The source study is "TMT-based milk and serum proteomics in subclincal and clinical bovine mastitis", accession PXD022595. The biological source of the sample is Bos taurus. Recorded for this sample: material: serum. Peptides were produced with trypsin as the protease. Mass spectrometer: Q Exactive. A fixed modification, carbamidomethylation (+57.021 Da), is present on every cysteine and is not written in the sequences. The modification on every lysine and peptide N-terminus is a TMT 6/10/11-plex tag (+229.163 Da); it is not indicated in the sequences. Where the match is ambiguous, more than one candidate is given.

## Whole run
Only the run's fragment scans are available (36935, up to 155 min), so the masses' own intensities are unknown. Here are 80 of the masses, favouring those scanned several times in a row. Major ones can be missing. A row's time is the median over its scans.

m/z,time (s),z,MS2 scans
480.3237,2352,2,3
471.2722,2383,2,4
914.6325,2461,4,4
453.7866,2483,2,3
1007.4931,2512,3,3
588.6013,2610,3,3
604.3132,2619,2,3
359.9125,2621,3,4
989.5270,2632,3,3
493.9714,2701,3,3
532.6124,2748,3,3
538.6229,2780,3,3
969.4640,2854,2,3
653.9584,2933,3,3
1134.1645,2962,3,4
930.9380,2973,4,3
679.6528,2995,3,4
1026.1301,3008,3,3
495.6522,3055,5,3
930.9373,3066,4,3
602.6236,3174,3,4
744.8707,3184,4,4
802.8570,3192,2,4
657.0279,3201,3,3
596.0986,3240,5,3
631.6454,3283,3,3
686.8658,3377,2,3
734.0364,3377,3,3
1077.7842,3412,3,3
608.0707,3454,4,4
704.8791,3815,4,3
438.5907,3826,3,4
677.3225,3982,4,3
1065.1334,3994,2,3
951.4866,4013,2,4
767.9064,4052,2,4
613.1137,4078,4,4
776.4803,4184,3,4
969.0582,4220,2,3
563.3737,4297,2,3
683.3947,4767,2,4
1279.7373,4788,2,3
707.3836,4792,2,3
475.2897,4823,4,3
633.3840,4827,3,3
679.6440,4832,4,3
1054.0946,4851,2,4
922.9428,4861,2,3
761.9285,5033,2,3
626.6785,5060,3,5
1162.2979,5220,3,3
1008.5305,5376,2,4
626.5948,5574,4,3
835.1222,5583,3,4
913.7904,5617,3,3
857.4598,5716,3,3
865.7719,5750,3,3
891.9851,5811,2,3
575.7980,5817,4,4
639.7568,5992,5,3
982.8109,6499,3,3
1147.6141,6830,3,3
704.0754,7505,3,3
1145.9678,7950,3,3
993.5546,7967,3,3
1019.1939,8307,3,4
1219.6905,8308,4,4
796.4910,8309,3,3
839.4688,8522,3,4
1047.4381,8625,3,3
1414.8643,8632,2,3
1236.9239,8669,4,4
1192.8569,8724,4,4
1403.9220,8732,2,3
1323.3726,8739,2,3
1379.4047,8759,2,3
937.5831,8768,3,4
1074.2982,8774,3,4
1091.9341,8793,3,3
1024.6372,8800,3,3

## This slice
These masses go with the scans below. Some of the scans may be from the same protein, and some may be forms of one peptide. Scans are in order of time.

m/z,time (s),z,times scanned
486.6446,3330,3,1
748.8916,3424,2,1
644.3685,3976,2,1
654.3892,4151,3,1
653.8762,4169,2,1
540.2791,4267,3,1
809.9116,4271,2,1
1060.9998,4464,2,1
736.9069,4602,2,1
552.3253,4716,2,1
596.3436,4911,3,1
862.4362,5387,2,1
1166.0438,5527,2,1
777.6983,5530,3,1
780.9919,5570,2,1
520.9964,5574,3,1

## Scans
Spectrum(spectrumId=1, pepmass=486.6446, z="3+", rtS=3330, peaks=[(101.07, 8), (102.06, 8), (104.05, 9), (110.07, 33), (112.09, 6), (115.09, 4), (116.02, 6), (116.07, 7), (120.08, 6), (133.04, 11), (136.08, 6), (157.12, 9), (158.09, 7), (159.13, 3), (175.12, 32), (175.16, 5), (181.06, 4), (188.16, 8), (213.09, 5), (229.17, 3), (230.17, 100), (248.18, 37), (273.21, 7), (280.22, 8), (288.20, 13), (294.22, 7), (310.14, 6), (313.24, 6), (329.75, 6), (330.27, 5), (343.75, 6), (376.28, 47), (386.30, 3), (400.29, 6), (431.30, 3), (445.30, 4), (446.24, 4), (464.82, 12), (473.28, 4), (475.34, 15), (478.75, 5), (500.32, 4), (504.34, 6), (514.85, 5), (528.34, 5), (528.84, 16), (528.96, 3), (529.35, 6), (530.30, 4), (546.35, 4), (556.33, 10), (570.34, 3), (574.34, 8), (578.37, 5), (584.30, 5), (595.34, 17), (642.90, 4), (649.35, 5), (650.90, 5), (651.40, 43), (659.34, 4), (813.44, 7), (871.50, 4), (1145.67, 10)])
Proposed peptides:
  KVIEQVQR (99%)
Source protein: Fibrinogen alpha chain (FGA, P02672)
Fragment ions: [(230.17, "intact tag"), (175.12, "y1"), (528.84, "b5++"), (464.82, "b4++"), (102.06, "E immonium"), (101.07, "Q immonium"), (294.22, "b1++"), (158.09, "y1-NH3"), (343.75, "b2++"), (400.29, "b3++"), (112.09, "R-NH3 immonium"), (578.37, "b6++"), (871.50, "y7"), (659.34, "y5"), (530.30, "y4")]

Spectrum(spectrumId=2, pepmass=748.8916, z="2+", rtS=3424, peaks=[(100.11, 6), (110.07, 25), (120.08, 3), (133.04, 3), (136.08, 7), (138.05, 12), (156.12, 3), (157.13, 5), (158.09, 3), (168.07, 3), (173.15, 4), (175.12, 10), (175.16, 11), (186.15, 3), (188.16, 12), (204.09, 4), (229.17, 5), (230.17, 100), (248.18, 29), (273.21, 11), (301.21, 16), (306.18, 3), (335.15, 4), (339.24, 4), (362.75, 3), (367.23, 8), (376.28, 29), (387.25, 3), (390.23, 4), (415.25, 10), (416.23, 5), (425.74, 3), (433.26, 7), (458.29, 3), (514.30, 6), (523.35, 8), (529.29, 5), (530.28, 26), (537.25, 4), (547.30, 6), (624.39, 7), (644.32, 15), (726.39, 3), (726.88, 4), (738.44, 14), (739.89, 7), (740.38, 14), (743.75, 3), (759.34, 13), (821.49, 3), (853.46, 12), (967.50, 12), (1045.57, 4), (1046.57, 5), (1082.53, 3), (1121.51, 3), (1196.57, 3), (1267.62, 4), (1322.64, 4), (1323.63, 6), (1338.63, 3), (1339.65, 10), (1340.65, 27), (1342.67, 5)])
Proposed peptides:
  ANN(deam)NDNTFK (95%)
Source protein: Fibrinogen alpha chain (FGA, P02672)
Fragment ions: [(230.17, "intact tag"), (376.28, "y1"), (530.28, "b3"), (301.21, "b1"), (644.32, "b4"), (740.38, "p-NH3++"), (738.44, "y4"), (759.34, "b5"), (853.46, "y5"), (967.50, "y6"), (273.21, "a1"), (415.25, "b2"), (523.35, "y2"), (624.39, "y3"), (739.89, "p-H2O++"), (120.08, "F immonium"), (1082.53, "y7"), (1196.57, "y8"), (387.25, "a2"), (1121.51, "b8")]

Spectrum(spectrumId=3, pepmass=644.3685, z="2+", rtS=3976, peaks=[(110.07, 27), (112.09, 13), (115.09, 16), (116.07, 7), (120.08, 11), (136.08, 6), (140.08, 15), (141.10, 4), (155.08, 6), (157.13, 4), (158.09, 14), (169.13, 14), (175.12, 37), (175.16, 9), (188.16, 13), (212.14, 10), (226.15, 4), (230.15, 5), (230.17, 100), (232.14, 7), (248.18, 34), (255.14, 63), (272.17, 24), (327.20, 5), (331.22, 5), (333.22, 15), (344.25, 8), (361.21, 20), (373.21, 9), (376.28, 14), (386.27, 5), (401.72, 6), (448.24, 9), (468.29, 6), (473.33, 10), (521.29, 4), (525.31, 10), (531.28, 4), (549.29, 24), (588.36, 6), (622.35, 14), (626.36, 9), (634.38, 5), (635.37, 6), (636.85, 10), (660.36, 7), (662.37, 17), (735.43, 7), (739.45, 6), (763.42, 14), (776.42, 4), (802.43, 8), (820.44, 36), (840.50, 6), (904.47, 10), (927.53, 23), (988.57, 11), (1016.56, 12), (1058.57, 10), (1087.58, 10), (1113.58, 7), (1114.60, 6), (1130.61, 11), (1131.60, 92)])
Proposed peptides:
  MSTITGPVPR (99%)
Source protein: Fibrinogen alpha chain (FGA, P02672)
Fragment ions: [(230.17, "intact tag"), (255.14, "y2-NH3"), (175.12, "y1"), (820.44, "b6"), (272.17, "y2"), (549.29, "b3"), (927.53, "y9"), (361.21, "b1"), (662.37, "b4"), (333.22, "a1"), (158.09, "y1-NH3"), (763.42, "b5"), (112.09, "R-NH3 immonium"), (1016.56, "b8"), (988.57, "a8"), (525.31, "y5"), (373.21, "int(TITG)"), (448.24, "b2"), (626.36, "y6"), (802.43, "b6-H2O"), (735.43, "a5"), (739.45, "y7"), (840.50, "y8"), (635.37, "p-H2O++"), (468.29, "y4"), (634.38, "a4"), (521.29, "a3"), (531.28, "b3-H2O")]

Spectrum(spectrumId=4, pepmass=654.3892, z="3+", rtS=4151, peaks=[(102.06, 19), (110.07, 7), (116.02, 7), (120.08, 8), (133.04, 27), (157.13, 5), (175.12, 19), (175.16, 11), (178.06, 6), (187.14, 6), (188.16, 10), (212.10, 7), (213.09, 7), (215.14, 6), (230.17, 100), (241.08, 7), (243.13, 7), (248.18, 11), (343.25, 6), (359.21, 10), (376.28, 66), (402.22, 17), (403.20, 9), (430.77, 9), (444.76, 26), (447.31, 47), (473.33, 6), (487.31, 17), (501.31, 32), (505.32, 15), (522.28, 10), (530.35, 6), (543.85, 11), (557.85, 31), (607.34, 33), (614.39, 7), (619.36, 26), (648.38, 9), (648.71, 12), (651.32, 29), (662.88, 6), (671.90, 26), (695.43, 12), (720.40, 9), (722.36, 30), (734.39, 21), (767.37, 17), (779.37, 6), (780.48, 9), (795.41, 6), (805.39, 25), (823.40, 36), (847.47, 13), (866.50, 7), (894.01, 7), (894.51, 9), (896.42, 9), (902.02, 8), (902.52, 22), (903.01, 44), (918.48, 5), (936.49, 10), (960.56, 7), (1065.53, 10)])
Proposed peptides:
  GDKELLIDNEK (99%)
Source protein: Fibrinogen alpha chain (FGA, P02672)
Fragment ions: [(230.17, "intact tag"), (376.28, "y1"), (501.31, "b5++"), (557.85, "b6++"), (619.36, "y3"), (444.76, "b4++"), (671.90, "b8++"), (734.39, "y4"), (102.06, "E immonium"), (402.22, "b2"), (487.31, "y2-H2O"), (505.32, "y2"), (847.47, "y5"), (648.71, "p-NH3+++"), (648.38, "p-H2O+++"), (614.39, "b7++"), (960.56, "y6")]
Further peaks fit a co-eluting peptide: EYEATLEECCAK [z=3] - y2 447.31, b2 522.28, y3 607.34, b3 651.32, b4 722.36, y4 767.37, b5 823.40, y5 896.42, b6 936.49, b7 1065.53

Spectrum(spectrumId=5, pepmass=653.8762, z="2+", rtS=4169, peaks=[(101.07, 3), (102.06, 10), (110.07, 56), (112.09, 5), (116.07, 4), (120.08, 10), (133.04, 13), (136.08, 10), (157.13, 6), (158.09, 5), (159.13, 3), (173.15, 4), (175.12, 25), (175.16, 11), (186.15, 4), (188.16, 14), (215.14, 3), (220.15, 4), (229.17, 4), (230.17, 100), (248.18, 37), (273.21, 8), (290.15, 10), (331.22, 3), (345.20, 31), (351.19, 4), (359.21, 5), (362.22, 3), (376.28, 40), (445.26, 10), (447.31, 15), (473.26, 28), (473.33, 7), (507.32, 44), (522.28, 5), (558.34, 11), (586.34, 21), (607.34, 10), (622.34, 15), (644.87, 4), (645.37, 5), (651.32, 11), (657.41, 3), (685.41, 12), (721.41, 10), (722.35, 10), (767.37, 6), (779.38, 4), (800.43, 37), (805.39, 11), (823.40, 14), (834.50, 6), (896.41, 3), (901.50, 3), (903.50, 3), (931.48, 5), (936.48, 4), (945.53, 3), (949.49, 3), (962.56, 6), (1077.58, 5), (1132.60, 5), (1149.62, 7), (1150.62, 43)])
Proposed peptides:
  DQLVDMK (99%)
Source protein: Fibrinogen alpha chain (FGA, P02672)
Fragment ions: [(230.17, "intact tag"), (507.32, "y2"), (376.28, "y1"), (800.43, "b5"), (345.20, "b1"), (473.26, "b2"), (586.34, "b3"), (622.34, "y3"), (685.41, "b4"), (558.34, "a3"), (721.41, "y4"), (445.26, "a2"), (834.50, "y5"), (962.56, "y6"), (931.48, "b6"), (645.37, "p-NH3++"), (644.87, "p-H2O++"), (657.41, "a4"), (945.53, "y6-NH3"), (101.07, "Q immonium")]
Further peaks fit a co-eluting peptide: EYEATLEECCAK [z=3] - y2 447.31, b2 522.28, y3 607.34, b3 651.32, y4 767.37, b5 823.40, y5 896.41, b6 936.48

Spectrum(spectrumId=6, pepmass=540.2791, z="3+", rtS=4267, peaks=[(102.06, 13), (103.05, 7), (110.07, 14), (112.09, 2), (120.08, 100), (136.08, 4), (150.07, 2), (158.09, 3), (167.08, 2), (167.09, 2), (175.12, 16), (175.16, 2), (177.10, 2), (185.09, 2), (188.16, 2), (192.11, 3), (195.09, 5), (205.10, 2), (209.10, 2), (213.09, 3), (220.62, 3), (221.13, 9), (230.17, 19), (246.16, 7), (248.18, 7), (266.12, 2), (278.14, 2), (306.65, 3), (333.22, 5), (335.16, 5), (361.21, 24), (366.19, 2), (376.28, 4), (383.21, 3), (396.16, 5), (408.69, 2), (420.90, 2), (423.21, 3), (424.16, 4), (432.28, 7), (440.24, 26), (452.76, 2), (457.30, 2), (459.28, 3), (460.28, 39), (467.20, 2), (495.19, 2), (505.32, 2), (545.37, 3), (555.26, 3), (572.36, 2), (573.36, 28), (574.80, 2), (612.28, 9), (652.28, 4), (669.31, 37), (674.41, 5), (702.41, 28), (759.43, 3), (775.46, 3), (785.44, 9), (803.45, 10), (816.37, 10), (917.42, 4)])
Proposed peptides:
  MVLETFGGDGHAR (99%)
Source protein: Fibrinogen alpha chain (FGA, P02672)
Fragment ions: [(120.08, "F immonium"), (460.28, "b2"), (669.31, "y7"), (702.41, "b4"), (573.36, "b3"), (440.24, "y4"), (361.21, "b1"), (230.17, "intact tag"), (175.12, "y1"), (110.07, "H immonium"), (102.06, "E immonium"), (803.45, "b5"), (816.37, "y8"), (785.44, "b5-H2O"), (612.28, "y6"), (246.16, "y2"), (432.28, "a2"), (333.22, "a1"), (195.09, "int(GH)"), (674.41, "a4"), (335.16, "y7++"), (917.42, "y9"), (652.28, "y7-NH3"), (555.26, "y5"), (306.65, "y6++"), (383.21, "y3"), (220.62, "y4++"), (192.11, "y3++"), (158.09, "y1-NH3"), (775.46, "a5"), (423.21, "y4-NH3"), (545.37, "a3"), (167.09, "int(GH-CO)"), (177.10, "int(FG-CO)"), (205.10, "int(FG)"), (408.69, "y8++"), (278.14, "y5++"), (366.19, "y3-NH3"), (266.12, "int(GHA)"), (209.10, "int(HA)"), (112.09, "R-NH3 immonium")]

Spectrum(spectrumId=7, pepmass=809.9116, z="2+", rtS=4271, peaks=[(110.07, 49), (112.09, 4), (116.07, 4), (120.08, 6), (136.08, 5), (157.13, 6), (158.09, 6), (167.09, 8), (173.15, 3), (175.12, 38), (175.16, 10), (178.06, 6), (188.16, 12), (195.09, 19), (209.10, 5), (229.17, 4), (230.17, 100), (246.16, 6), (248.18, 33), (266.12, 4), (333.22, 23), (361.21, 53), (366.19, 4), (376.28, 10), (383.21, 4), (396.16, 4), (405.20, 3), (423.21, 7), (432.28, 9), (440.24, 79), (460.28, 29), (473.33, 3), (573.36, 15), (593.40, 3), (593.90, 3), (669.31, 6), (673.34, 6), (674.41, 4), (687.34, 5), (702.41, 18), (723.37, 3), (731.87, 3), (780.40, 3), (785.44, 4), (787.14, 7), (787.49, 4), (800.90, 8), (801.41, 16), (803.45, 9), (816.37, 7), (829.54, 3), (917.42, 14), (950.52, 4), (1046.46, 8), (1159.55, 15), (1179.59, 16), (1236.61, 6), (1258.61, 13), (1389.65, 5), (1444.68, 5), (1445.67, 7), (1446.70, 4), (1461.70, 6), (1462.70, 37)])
Same neutral mass as scan 6, at another charge and at about the same time. The peaks in common include scan 6's b5, y1, y2, y3, y4, y7, y8 and y9.
Proposed peptides:
  MVLETFGGDGHAR (99%)
Source protein: Fibrinogen alpha chain (FGA, P02672)
Fragment ions: [(230.17, "intact tag"), (440.24, "y4"), (361.21, "b1"), (110.07, "H immonium"), (175.12, "y1"), (460.28, "b2"), (333.22, "a1"), (195.09, "int(GH)"), (702.41, "b4"), (1179.59, "b9"), (573.36, "b3"), (1159.55, "y11"), (917.42, "y9"), (1258.61, "y12"), (803.45, "b5"), (432.28, "a2"), (167.09, "int(GH-CO)"), (1046.46, "y10"), (800.90, "p-H2O++"), (423.21, "y4-NH3"), (816.37, "y8"), (1236.61, "b10"), (120.08, "F immonium"), (158.09, "y1-NH3"), (669.31, "y7"), (246.16, "y2"), (687.34, "b11++"), (209.10, "int(HA)"), (112.09, "R-NH3 immonium"), (266.12, "int(GHA)"), (366.19, "y3-NH3"), (950.52, "b6"), (383.21, "y3"), (785.44, "b5-H2O"), (674.41, "a4")]

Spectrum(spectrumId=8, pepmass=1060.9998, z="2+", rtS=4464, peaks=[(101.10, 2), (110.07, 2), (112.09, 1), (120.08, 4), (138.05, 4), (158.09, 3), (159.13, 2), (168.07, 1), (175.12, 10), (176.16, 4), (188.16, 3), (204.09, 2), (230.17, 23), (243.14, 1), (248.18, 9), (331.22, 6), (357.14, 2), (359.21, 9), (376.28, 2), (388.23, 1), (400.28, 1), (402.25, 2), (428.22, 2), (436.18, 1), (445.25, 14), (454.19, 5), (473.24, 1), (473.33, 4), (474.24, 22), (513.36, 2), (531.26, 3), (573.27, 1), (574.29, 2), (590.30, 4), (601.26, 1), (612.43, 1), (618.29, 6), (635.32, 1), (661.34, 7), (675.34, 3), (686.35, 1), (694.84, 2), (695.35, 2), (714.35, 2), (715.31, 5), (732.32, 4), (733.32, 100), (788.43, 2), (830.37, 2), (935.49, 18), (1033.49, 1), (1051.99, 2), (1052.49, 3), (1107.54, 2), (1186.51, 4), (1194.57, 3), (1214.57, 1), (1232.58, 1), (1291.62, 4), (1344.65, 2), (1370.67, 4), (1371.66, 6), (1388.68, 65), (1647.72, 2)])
Proposed peptides:
  EDGSDPPSGDFLTEGGGVR (99%)
Source protein: Fibrinogen alpha chain (FGA, P02672)
Fragment ions: [(733.32, "b5"), (1388.68, "y14"), (230.17, "intact tag"), (474.24, "b2"), (935.49, "y9"), (445.25, "y5"), (175.12, "y1"), (359.21, "b1"), (331.22, "a1"), (618.29, "b4"), (1371.66, "y14-NH3"), (715.31, "b5-H2O"), (454.19, "int(PPSGD)"), (1370.67, "y14-H2O"), (1291.62, "y13"), (590.30, "a4"), (120.08, "F immonium"), (1186.51, "b10"), (531.26, "b3"), (675.34, "y7"), (1052.49, "p-NH3++"), (158.09, "y1-NH3"), (1194.57, "y12"), (694.84, "y14++"), (830.37, "b6"), (574.29, "y6"), (357.14, "int(GSDP)"), (1051.99, "p-H2O++"), (428.22, "y5-NH3"), (788.43, "y8"), (1107.54, "y11"), (1033.49, "y10-NH3"), (601.26, "int(PPSGDF)"), (388.23, "y4"), (112.09, "R-NH3 immonium")]

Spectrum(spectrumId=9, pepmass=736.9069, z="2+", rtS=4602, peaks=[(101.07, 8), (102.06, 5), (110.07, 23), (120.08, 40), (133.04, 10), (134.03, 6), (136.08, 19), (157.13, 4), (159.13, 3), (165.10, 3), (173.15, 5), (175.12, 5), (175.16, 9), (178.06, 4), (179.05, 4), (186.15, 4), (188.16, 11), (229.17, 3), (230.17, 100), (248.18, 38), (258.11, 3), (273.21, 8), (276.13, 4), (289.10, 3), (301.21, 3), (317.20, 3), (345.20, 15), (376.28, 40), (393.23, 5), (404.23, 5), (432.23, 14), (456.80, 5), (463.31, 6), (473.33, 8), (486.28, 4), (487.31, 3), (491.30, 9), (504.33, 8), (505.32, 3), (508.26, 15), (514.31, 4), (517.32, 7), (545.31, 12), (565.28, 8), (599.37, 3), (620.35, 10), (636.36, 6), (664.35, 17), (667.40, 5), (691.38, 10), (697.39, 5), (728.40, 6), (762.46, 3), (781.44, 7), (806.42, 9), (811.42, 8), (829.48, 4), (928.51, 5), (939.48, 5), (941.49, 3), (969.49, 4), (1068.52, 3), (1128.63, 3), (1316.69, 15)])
Proposed peptides:
  DSLFNYQK (90%)
Source protein: Fibrinogen alpha chain (FGA, P02672)
Fragment ions: [(230.17, "intact tag"), (376.28, "y1"), (120.08, "F immonium"), (136.08, "Y immonium"), (345.20, "b1"), (432.23, "b2"), (545.31, "b3"), (806.42, "b5"), (101.07, "Q immonium"), (504.33, "y2"), (517.32, "a3"), (781.44, "y4"), (728.40, "p-NH3++"), (404.23, "a2"), (667.40, "y3"), (928.51, "y5"), (969.49, "b6"), (1128.63, "y7"), (487.31, "y2-NH3"), (317.20, "a1"), (941.49, "a6")]

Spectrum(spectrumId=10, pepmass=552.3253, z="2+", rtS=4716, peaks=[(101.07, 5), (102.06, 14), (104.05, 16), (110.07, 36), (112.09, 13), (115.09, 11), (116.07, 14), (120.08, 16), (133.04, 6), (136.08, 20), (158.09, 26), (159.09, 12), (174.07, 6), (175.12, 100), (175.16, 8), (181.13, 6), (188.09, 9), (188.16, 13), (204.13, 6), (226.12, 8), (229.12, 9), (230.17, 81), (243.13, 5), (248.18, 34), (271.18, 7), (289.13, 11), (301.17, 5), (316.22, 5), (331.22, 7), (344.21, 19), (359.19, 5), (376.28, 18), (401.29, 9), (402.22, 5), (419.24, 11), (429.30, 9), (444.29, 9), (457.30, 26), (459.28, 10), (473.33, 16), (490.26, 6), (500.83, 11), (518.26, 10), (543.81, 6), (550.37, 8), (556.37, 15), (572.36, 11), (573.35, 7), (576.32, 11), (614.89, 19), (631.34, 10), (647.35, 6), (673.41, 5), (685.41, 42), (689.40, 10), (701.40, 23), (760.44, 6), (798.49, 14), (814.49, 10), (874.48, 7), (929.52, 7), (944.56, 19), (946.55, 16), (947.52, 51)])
Proposed peptides:
  NIVELMR (99%)
Source protein: Fibrinogen alpha chain (FGA, P02672)
Fragment ions: [(175.12, "y1"), (230.17, "intact tag"), (685.41, "b4"), (158.09, "y1-NH3"), (457.30, "b2"), (344.21, "b1"), (104.05, "M immonium"), (556.37, "b3"), (798.49, "b5"), (102.06, "E immonium"), (112.09, "R-NH3 immonium"), (419.24, "y3"), (289.13, "y2-NH3"), (429.30, "a2"), (647.35, "y5"), (760.44, "y6"), (543.81, "p-NH3++"), (402.22, "y3-NH3"), (316.22, "a1")]
Further peaks fit a co-eluting peptide: TGALELLR [z=2] - y3 401.29, b3 459.28, b4 572.36, b5 701.40, b6 814.49

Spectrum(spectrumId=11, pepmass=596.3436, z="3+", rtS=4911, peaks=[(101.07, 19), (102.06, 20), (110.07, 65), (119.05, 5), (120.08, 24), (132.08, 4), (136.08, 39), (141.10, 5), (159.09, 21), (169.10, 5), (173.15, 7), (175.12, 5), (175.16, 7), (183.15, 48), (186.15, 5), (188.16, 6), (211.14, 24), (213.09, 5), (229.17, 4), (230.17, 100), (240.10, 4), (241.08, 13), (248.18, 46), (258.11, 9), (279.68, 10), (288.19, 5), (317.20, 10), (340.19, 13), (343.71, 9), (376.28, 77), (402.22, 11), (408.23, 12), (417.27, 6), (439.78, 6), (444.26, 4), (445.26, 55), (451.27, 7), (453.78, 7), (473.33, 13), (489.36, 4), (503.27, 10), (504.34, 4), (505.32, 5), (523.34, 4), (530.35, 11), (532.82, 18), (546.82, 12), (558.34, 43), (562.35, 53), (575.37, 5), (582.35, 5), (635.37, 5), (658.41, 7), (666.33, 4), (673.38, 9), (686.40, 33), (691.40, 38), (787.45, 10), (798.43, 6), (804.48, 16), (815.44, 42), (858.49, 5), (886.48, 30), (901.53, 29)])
Proposed peptides:
  SQLQEAPLEWK (99%)
Source protein: Fibrinogen alpha chain (FGA, P02672)
Fragment ions: [(230.17, "intact tag"), (376.28, "y1"), (445.26, "b2"), (562.35, "y2"), (183.15, "int(PL-CO)"), (558.34, "b3"), (815.44, "b5"), (691.40, "y3"), (686.40, "b4"), (886.48, "b6"), (901.53, "y5"), (211.14, "int(PL)"), (159.09, "W immonium"), (102.06, "E immonium"), (101.07, "Q immonium"), (804.48, "y4"), (340.19, "int(PLE)"), (530.35, "a3"), (787.45, "y4-NH3"), (317.20, "b1"), (673.38, "y3-H2O"), (258.11, "int(QE)"), (451.27, "y5++"), (658.41, "a4"), (417.27, "a2"), (141.10, "int(AP-CO)"), (169.10, "int(AP)"), (858.49, "a6"), (240.10, "int(QE-H2O)")]

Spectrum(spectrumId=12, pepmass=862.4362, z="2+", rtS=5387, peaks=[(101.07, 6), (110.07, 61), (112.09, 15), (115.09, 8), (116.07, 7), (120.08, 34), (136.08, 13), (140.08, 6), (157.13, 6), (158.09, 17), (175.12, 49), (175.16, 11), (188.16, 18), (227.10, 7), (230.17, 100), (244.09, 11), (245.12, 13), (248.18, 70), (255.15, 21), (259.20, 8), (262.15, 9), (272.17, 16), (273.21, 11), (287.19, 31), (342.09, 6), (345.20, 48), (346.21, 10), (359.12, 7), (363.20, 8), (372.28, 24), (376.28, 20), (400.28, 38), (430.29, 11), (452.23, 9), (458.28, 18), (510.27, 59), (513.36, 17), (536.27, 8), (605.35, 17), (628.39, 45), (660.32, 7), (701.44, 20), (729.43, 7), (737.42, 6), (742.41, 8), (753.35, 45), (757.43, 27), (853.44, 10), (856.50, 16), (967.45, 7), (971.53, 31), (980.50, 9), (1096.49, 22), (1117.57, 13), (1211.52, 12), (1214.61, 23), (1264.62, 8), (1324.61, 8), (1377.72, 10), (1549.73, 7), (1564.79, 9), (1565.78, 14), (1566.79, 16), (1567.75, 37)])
Proposed peptides:
  GLIDEVDQDFTSR (99%)
Source protein: Fibrinogen alpha chain (FGA, P02672)
Fragment ions: [(230.17, "intact tag"), (510.27, "y4"), (175.12, "y1"), (753.35, "y6"), (628.39, "b4"), (400.28, "b2"), (120.08, "F immonium"), (287.19, "b1"), (971.53, "b7"), (757.43, "b5"), (372.28, "a2"), (1214.61, "b9"), (1096.49, "y9"), (513.36, "b3"), (158.09, "y1-NH3"), (856.50, "b6"), (112.09, "R-NH3 immonium"), (245.12, "y2-NH3"), (1211.52, "y10"), (244.09, "int(DQ)"), (853.44, "p-H2O++"), (262.15, "y2"), (363.20, "y3"), (259.20, "a1"), (1324.61, "y11"), (967.45, "y8"), (729.43, "a5"), (359.12, "int(DQD)"), (101.07, "Q immonium")]

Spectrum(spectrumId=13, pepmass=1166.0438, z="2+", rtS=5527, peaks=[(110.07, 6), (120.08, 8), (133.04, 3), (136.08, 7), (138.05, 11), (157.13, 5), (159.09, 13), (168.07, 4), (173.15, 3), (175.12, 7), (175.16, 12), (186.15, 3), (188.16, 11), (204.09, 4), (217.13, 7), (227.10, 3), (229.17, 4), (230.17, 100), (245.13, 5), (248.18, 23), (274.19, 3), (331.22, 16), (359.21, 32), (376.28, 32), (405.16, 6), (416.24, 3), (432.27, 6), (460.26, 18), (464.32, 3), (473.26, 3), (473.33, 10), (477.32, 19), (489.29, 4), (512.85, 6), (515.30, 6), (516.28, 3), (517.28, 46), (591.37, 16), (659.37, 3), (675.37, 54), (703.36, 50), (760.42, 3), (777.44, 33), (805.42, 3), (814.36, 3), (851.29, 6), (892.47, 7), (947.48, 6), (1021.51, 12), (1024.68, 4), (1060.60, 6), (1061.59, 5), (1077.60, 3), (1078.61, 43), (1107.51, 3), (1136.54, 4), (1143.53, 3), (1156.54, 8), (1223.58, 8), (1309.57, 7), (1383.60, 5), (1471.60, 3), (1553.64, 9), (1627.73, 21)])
Proposed peptides:
  ETGWPFCSDEDWNTK as its M+1 isotope (99%)
Source protein: Fibrinogen alpha chain (FGA, P02672)
Fragment ions: [(230.17, "intact tag"), (675.37, "a4"), (703.36, "b4"), (517.28, "b3"), (777.44, "y4"), (359.21, "b1"), (376.28, "y1"), (1627.73, "y11"), (477.32, "y2"), (460.26, "b2"), (591.37, "y3"), (331.22, "a1"), (159.09, "W immonium"), (1021.51, "y6"), (1553.64, "b11"), (120.08, "F immonium"), (1156.54, "p-H2O++"), (1223.58, "y8"), (217.13, "int(PF-CO)"), (892.47, "y5"), (1309.57, "b9"), (947.48, "b6"), (405.16, "int(PFC)"), (432.27, "a2"), (245.13, "int(PF)"), (1383.60, "y9"), (489.29, "a3"), (1136.54, "y7"), (133.04, "C(cam) immonium"), (814.36, "y11++"), (1107.51, "b7"), (760.42, "y4-NH3")]

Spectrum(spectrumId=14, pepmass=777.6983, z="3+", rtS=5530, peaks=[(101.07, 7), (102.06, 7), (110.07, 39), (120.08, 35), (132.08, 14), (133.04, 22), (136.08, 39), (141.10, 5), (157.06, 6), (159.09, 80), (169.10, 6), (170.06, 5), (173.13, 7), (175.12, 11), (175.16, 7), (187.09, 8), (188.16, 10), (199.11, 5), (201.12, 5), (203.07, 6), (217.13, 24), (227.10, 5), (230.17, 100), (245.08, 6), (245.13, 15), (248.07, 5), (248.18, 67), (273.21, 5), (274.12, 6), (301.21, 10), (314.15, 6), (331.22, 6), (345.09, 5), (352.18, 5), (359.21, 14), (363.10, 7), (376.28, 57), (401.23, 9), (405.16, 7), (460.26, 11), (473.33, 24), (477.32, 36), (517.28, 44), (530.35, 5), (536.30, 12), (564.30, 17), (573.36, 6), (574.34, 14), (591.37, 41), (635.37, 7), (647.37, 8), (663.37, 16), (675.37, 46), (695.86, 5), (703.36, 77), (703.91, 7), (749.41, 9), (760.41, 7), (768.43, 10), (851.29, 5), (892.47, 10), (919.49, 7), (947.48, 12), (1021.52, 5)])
Proposed peptides:
  ETGWPFCSDEDWNTK as its M+1 isotope (99%)
Source protein: Fibrinogen alpha chain (FGA, P02672)
Fragment ions: [(230.17, "intact tag"), (159.09, "W immonium"), (703.36, "b4"), (376.28, "y1"), (675.37, "a4"), (517.28, "b3"), (591.37, "y3"), (477.32, "y2"), (120.08, "F immonium"), (217.13, "int(PF-CO)"), (133.04, "C(cam) immonium"), (245.13, "int(PF)"), (574.34, "y3-NH3"), (359.21, "b1"), (947.48, "b6"), (460.26, "b2"), (892.47, "y5"), (405.16, "int(PFC)"), (102.06, "E immonium"), (919.49, "a6"), (760.41, "y4-NH3"), (363.10, "int(CSD)"), (245.08, "int(DE)"), (573.36, "y3-H2O"), (203.07, "int(SD)"), (331.22, "a1"), (248.07, "int(CS)"), (345.09, "int(CSD-H2O)"), (1021.52, "y6")]

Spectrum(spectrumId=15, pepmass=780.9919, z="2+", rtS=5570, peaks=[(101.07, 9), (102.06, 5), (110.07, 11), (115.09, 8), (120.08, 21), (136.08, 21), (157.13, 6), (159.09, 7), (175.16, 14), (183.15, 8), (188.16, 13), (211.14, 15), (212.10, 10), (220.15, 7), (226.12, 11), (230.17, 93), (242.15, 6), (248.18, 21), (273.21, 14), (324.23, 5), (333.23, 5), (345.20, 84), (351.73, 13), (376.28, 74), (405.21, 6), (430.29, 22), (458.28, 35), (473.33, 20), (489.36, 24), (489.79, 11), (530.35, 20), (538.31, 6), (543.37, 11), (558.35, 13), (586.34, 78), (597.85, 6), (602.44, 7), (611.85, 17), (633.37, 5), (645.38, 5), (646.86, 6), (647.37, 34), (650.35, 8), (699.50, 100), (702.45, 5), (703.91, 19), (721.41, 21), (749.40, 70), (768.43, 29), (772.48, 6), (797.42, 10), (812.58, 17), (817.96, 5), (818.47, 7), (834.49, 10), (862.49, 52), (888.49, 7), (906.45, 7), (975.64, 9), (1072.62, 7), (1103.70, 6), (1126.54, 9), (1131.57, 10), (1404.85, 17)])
Proposed peptides:
  DIQYLPLIK (99%)
Source protein: Fibrinogen alpha chain (FGA, P02672)
Fragment ions: [(699.50, "y4"), (230.17, "intact tag"), (345.20, "b1"), (586.34, "b3"), (376.28, "y1"), (749.40, "b4"), (862.49, "b5"), (458.28, "b2"), (489.36, "y2"), (430.29, "a2"), (721.41, "a4"), (136.08, "Y immonium"), (812.58, "y5"), (211.14, "int(LP)"), (558.35, "a3"), (834.49, "a5"), (101.07, "Q immonium"), (975.64, "y6"), (183.15, "int(LP-CO)"), (602.44, "y3"), (1072.62, "b7"), (405.21, "int(IQY)"), (242.15, "int(IQ)"), (1103.70, "y7"), (772.48, "p-NH3++"), (324.23, "int(LPL)")]

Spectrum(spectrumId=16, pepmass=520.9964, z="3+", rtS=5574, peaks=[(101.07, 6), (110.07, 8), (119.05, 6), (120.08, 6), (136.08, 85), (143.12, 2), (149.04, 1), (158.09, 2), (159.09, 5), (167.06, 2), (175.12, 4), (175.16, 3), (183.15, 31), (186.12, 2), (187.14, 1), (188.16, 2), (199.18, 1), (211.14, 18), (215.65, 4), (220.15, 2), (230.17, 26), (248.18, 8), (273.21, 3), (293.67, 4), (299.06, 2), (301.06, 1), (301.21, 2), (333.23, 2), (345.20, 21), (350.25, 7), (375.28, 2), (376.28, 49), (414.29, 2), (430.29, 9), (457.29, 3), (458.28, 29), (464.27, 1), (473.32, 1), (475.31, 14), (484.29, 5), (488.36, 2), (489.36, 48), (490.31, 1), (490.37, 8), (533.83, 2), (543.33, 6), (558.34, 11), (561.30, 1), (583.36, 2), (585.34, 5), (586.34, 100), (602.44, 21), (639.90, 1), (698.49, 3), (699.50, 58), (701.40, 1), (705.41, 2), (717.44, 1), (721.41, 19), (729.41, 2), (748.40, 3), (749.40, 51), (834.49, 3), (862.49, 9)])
Same neutral mass as scan 15, in a different charge state and at about the same time. The peaks in common include scan 15's b2, b3, b4, b5, y1, y2, y3 and y4.
Proposed peptides:
  DIQYLPLIK (99%)
Source protein: Fibrinogen alpha chain (FGA, P02672)
Fragment ions: [(586.34, "b3"), (136.08, "Y immonium"), (699.50, "y4"), (749.40, "b4"), (376.28, "y1"), (489.36, "y2"), (183.15, "int(LP-CO)"), (458.28, "b2"), (230.17, "intact tag"), (345.20, "b1"), (602.44, "y3"), (721.41, "a4"), (211.14, "int(LP)"), (558.34, "a3"), (862.49, "b5"), (430.29, "a2"), (350.25, "y4++"), (101.07, "Q immonium"), (834.49, "a5")]

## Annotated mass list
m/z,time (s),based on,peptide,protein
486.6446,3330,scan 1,KVIEQVQR,FGA
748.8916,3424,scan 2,ANN(deam)NDNTFK,FGA
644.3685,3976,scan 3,MSTITGPVPR,FGA
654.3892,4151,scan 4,GDKELLIDNEK,FGA
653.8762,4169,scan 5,DQLVDMK,FGA
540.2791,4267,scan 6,MVLETFGGDGHAR,FGA
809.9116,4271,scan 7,MVLETFGGDGHAR,FGA
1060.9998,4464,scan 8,EDGSDPPSGDFLTEGGGVR,FGA
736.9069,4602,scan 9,DSLFNYQK,FGA
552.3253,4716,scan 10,NIVELMR,FGA
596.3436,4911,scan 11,SQLQEAPLEWK,FGA
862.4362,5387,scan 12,GLIDEVDQDFTSR,FGA
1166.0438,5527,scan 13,ETGWPFCSDEDWNTK as its M+1 isotope,FGA
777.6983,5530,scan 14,ETGWPFCSDEDWNTK as its M+1 isotope,FGA
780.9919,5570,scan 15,DIQYLPLIK,FGA
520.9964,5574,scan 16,DIQYLPLIK,FGA

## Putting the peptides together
- Scans 1, 2, 3, 4, 5, 6, 7, 8, 9, 10, 11, 12, 13, 14, 15 and 16: 13 peptides of Fibrinogen alpha chain (FGA, P02672). These scans cover residues 20-38, 52-66, 75-87, 93-100, 111-117, 123-131, 147-154, 164-170, 220-238, 242-252, 262-274 and 432-442 of its 615 residues.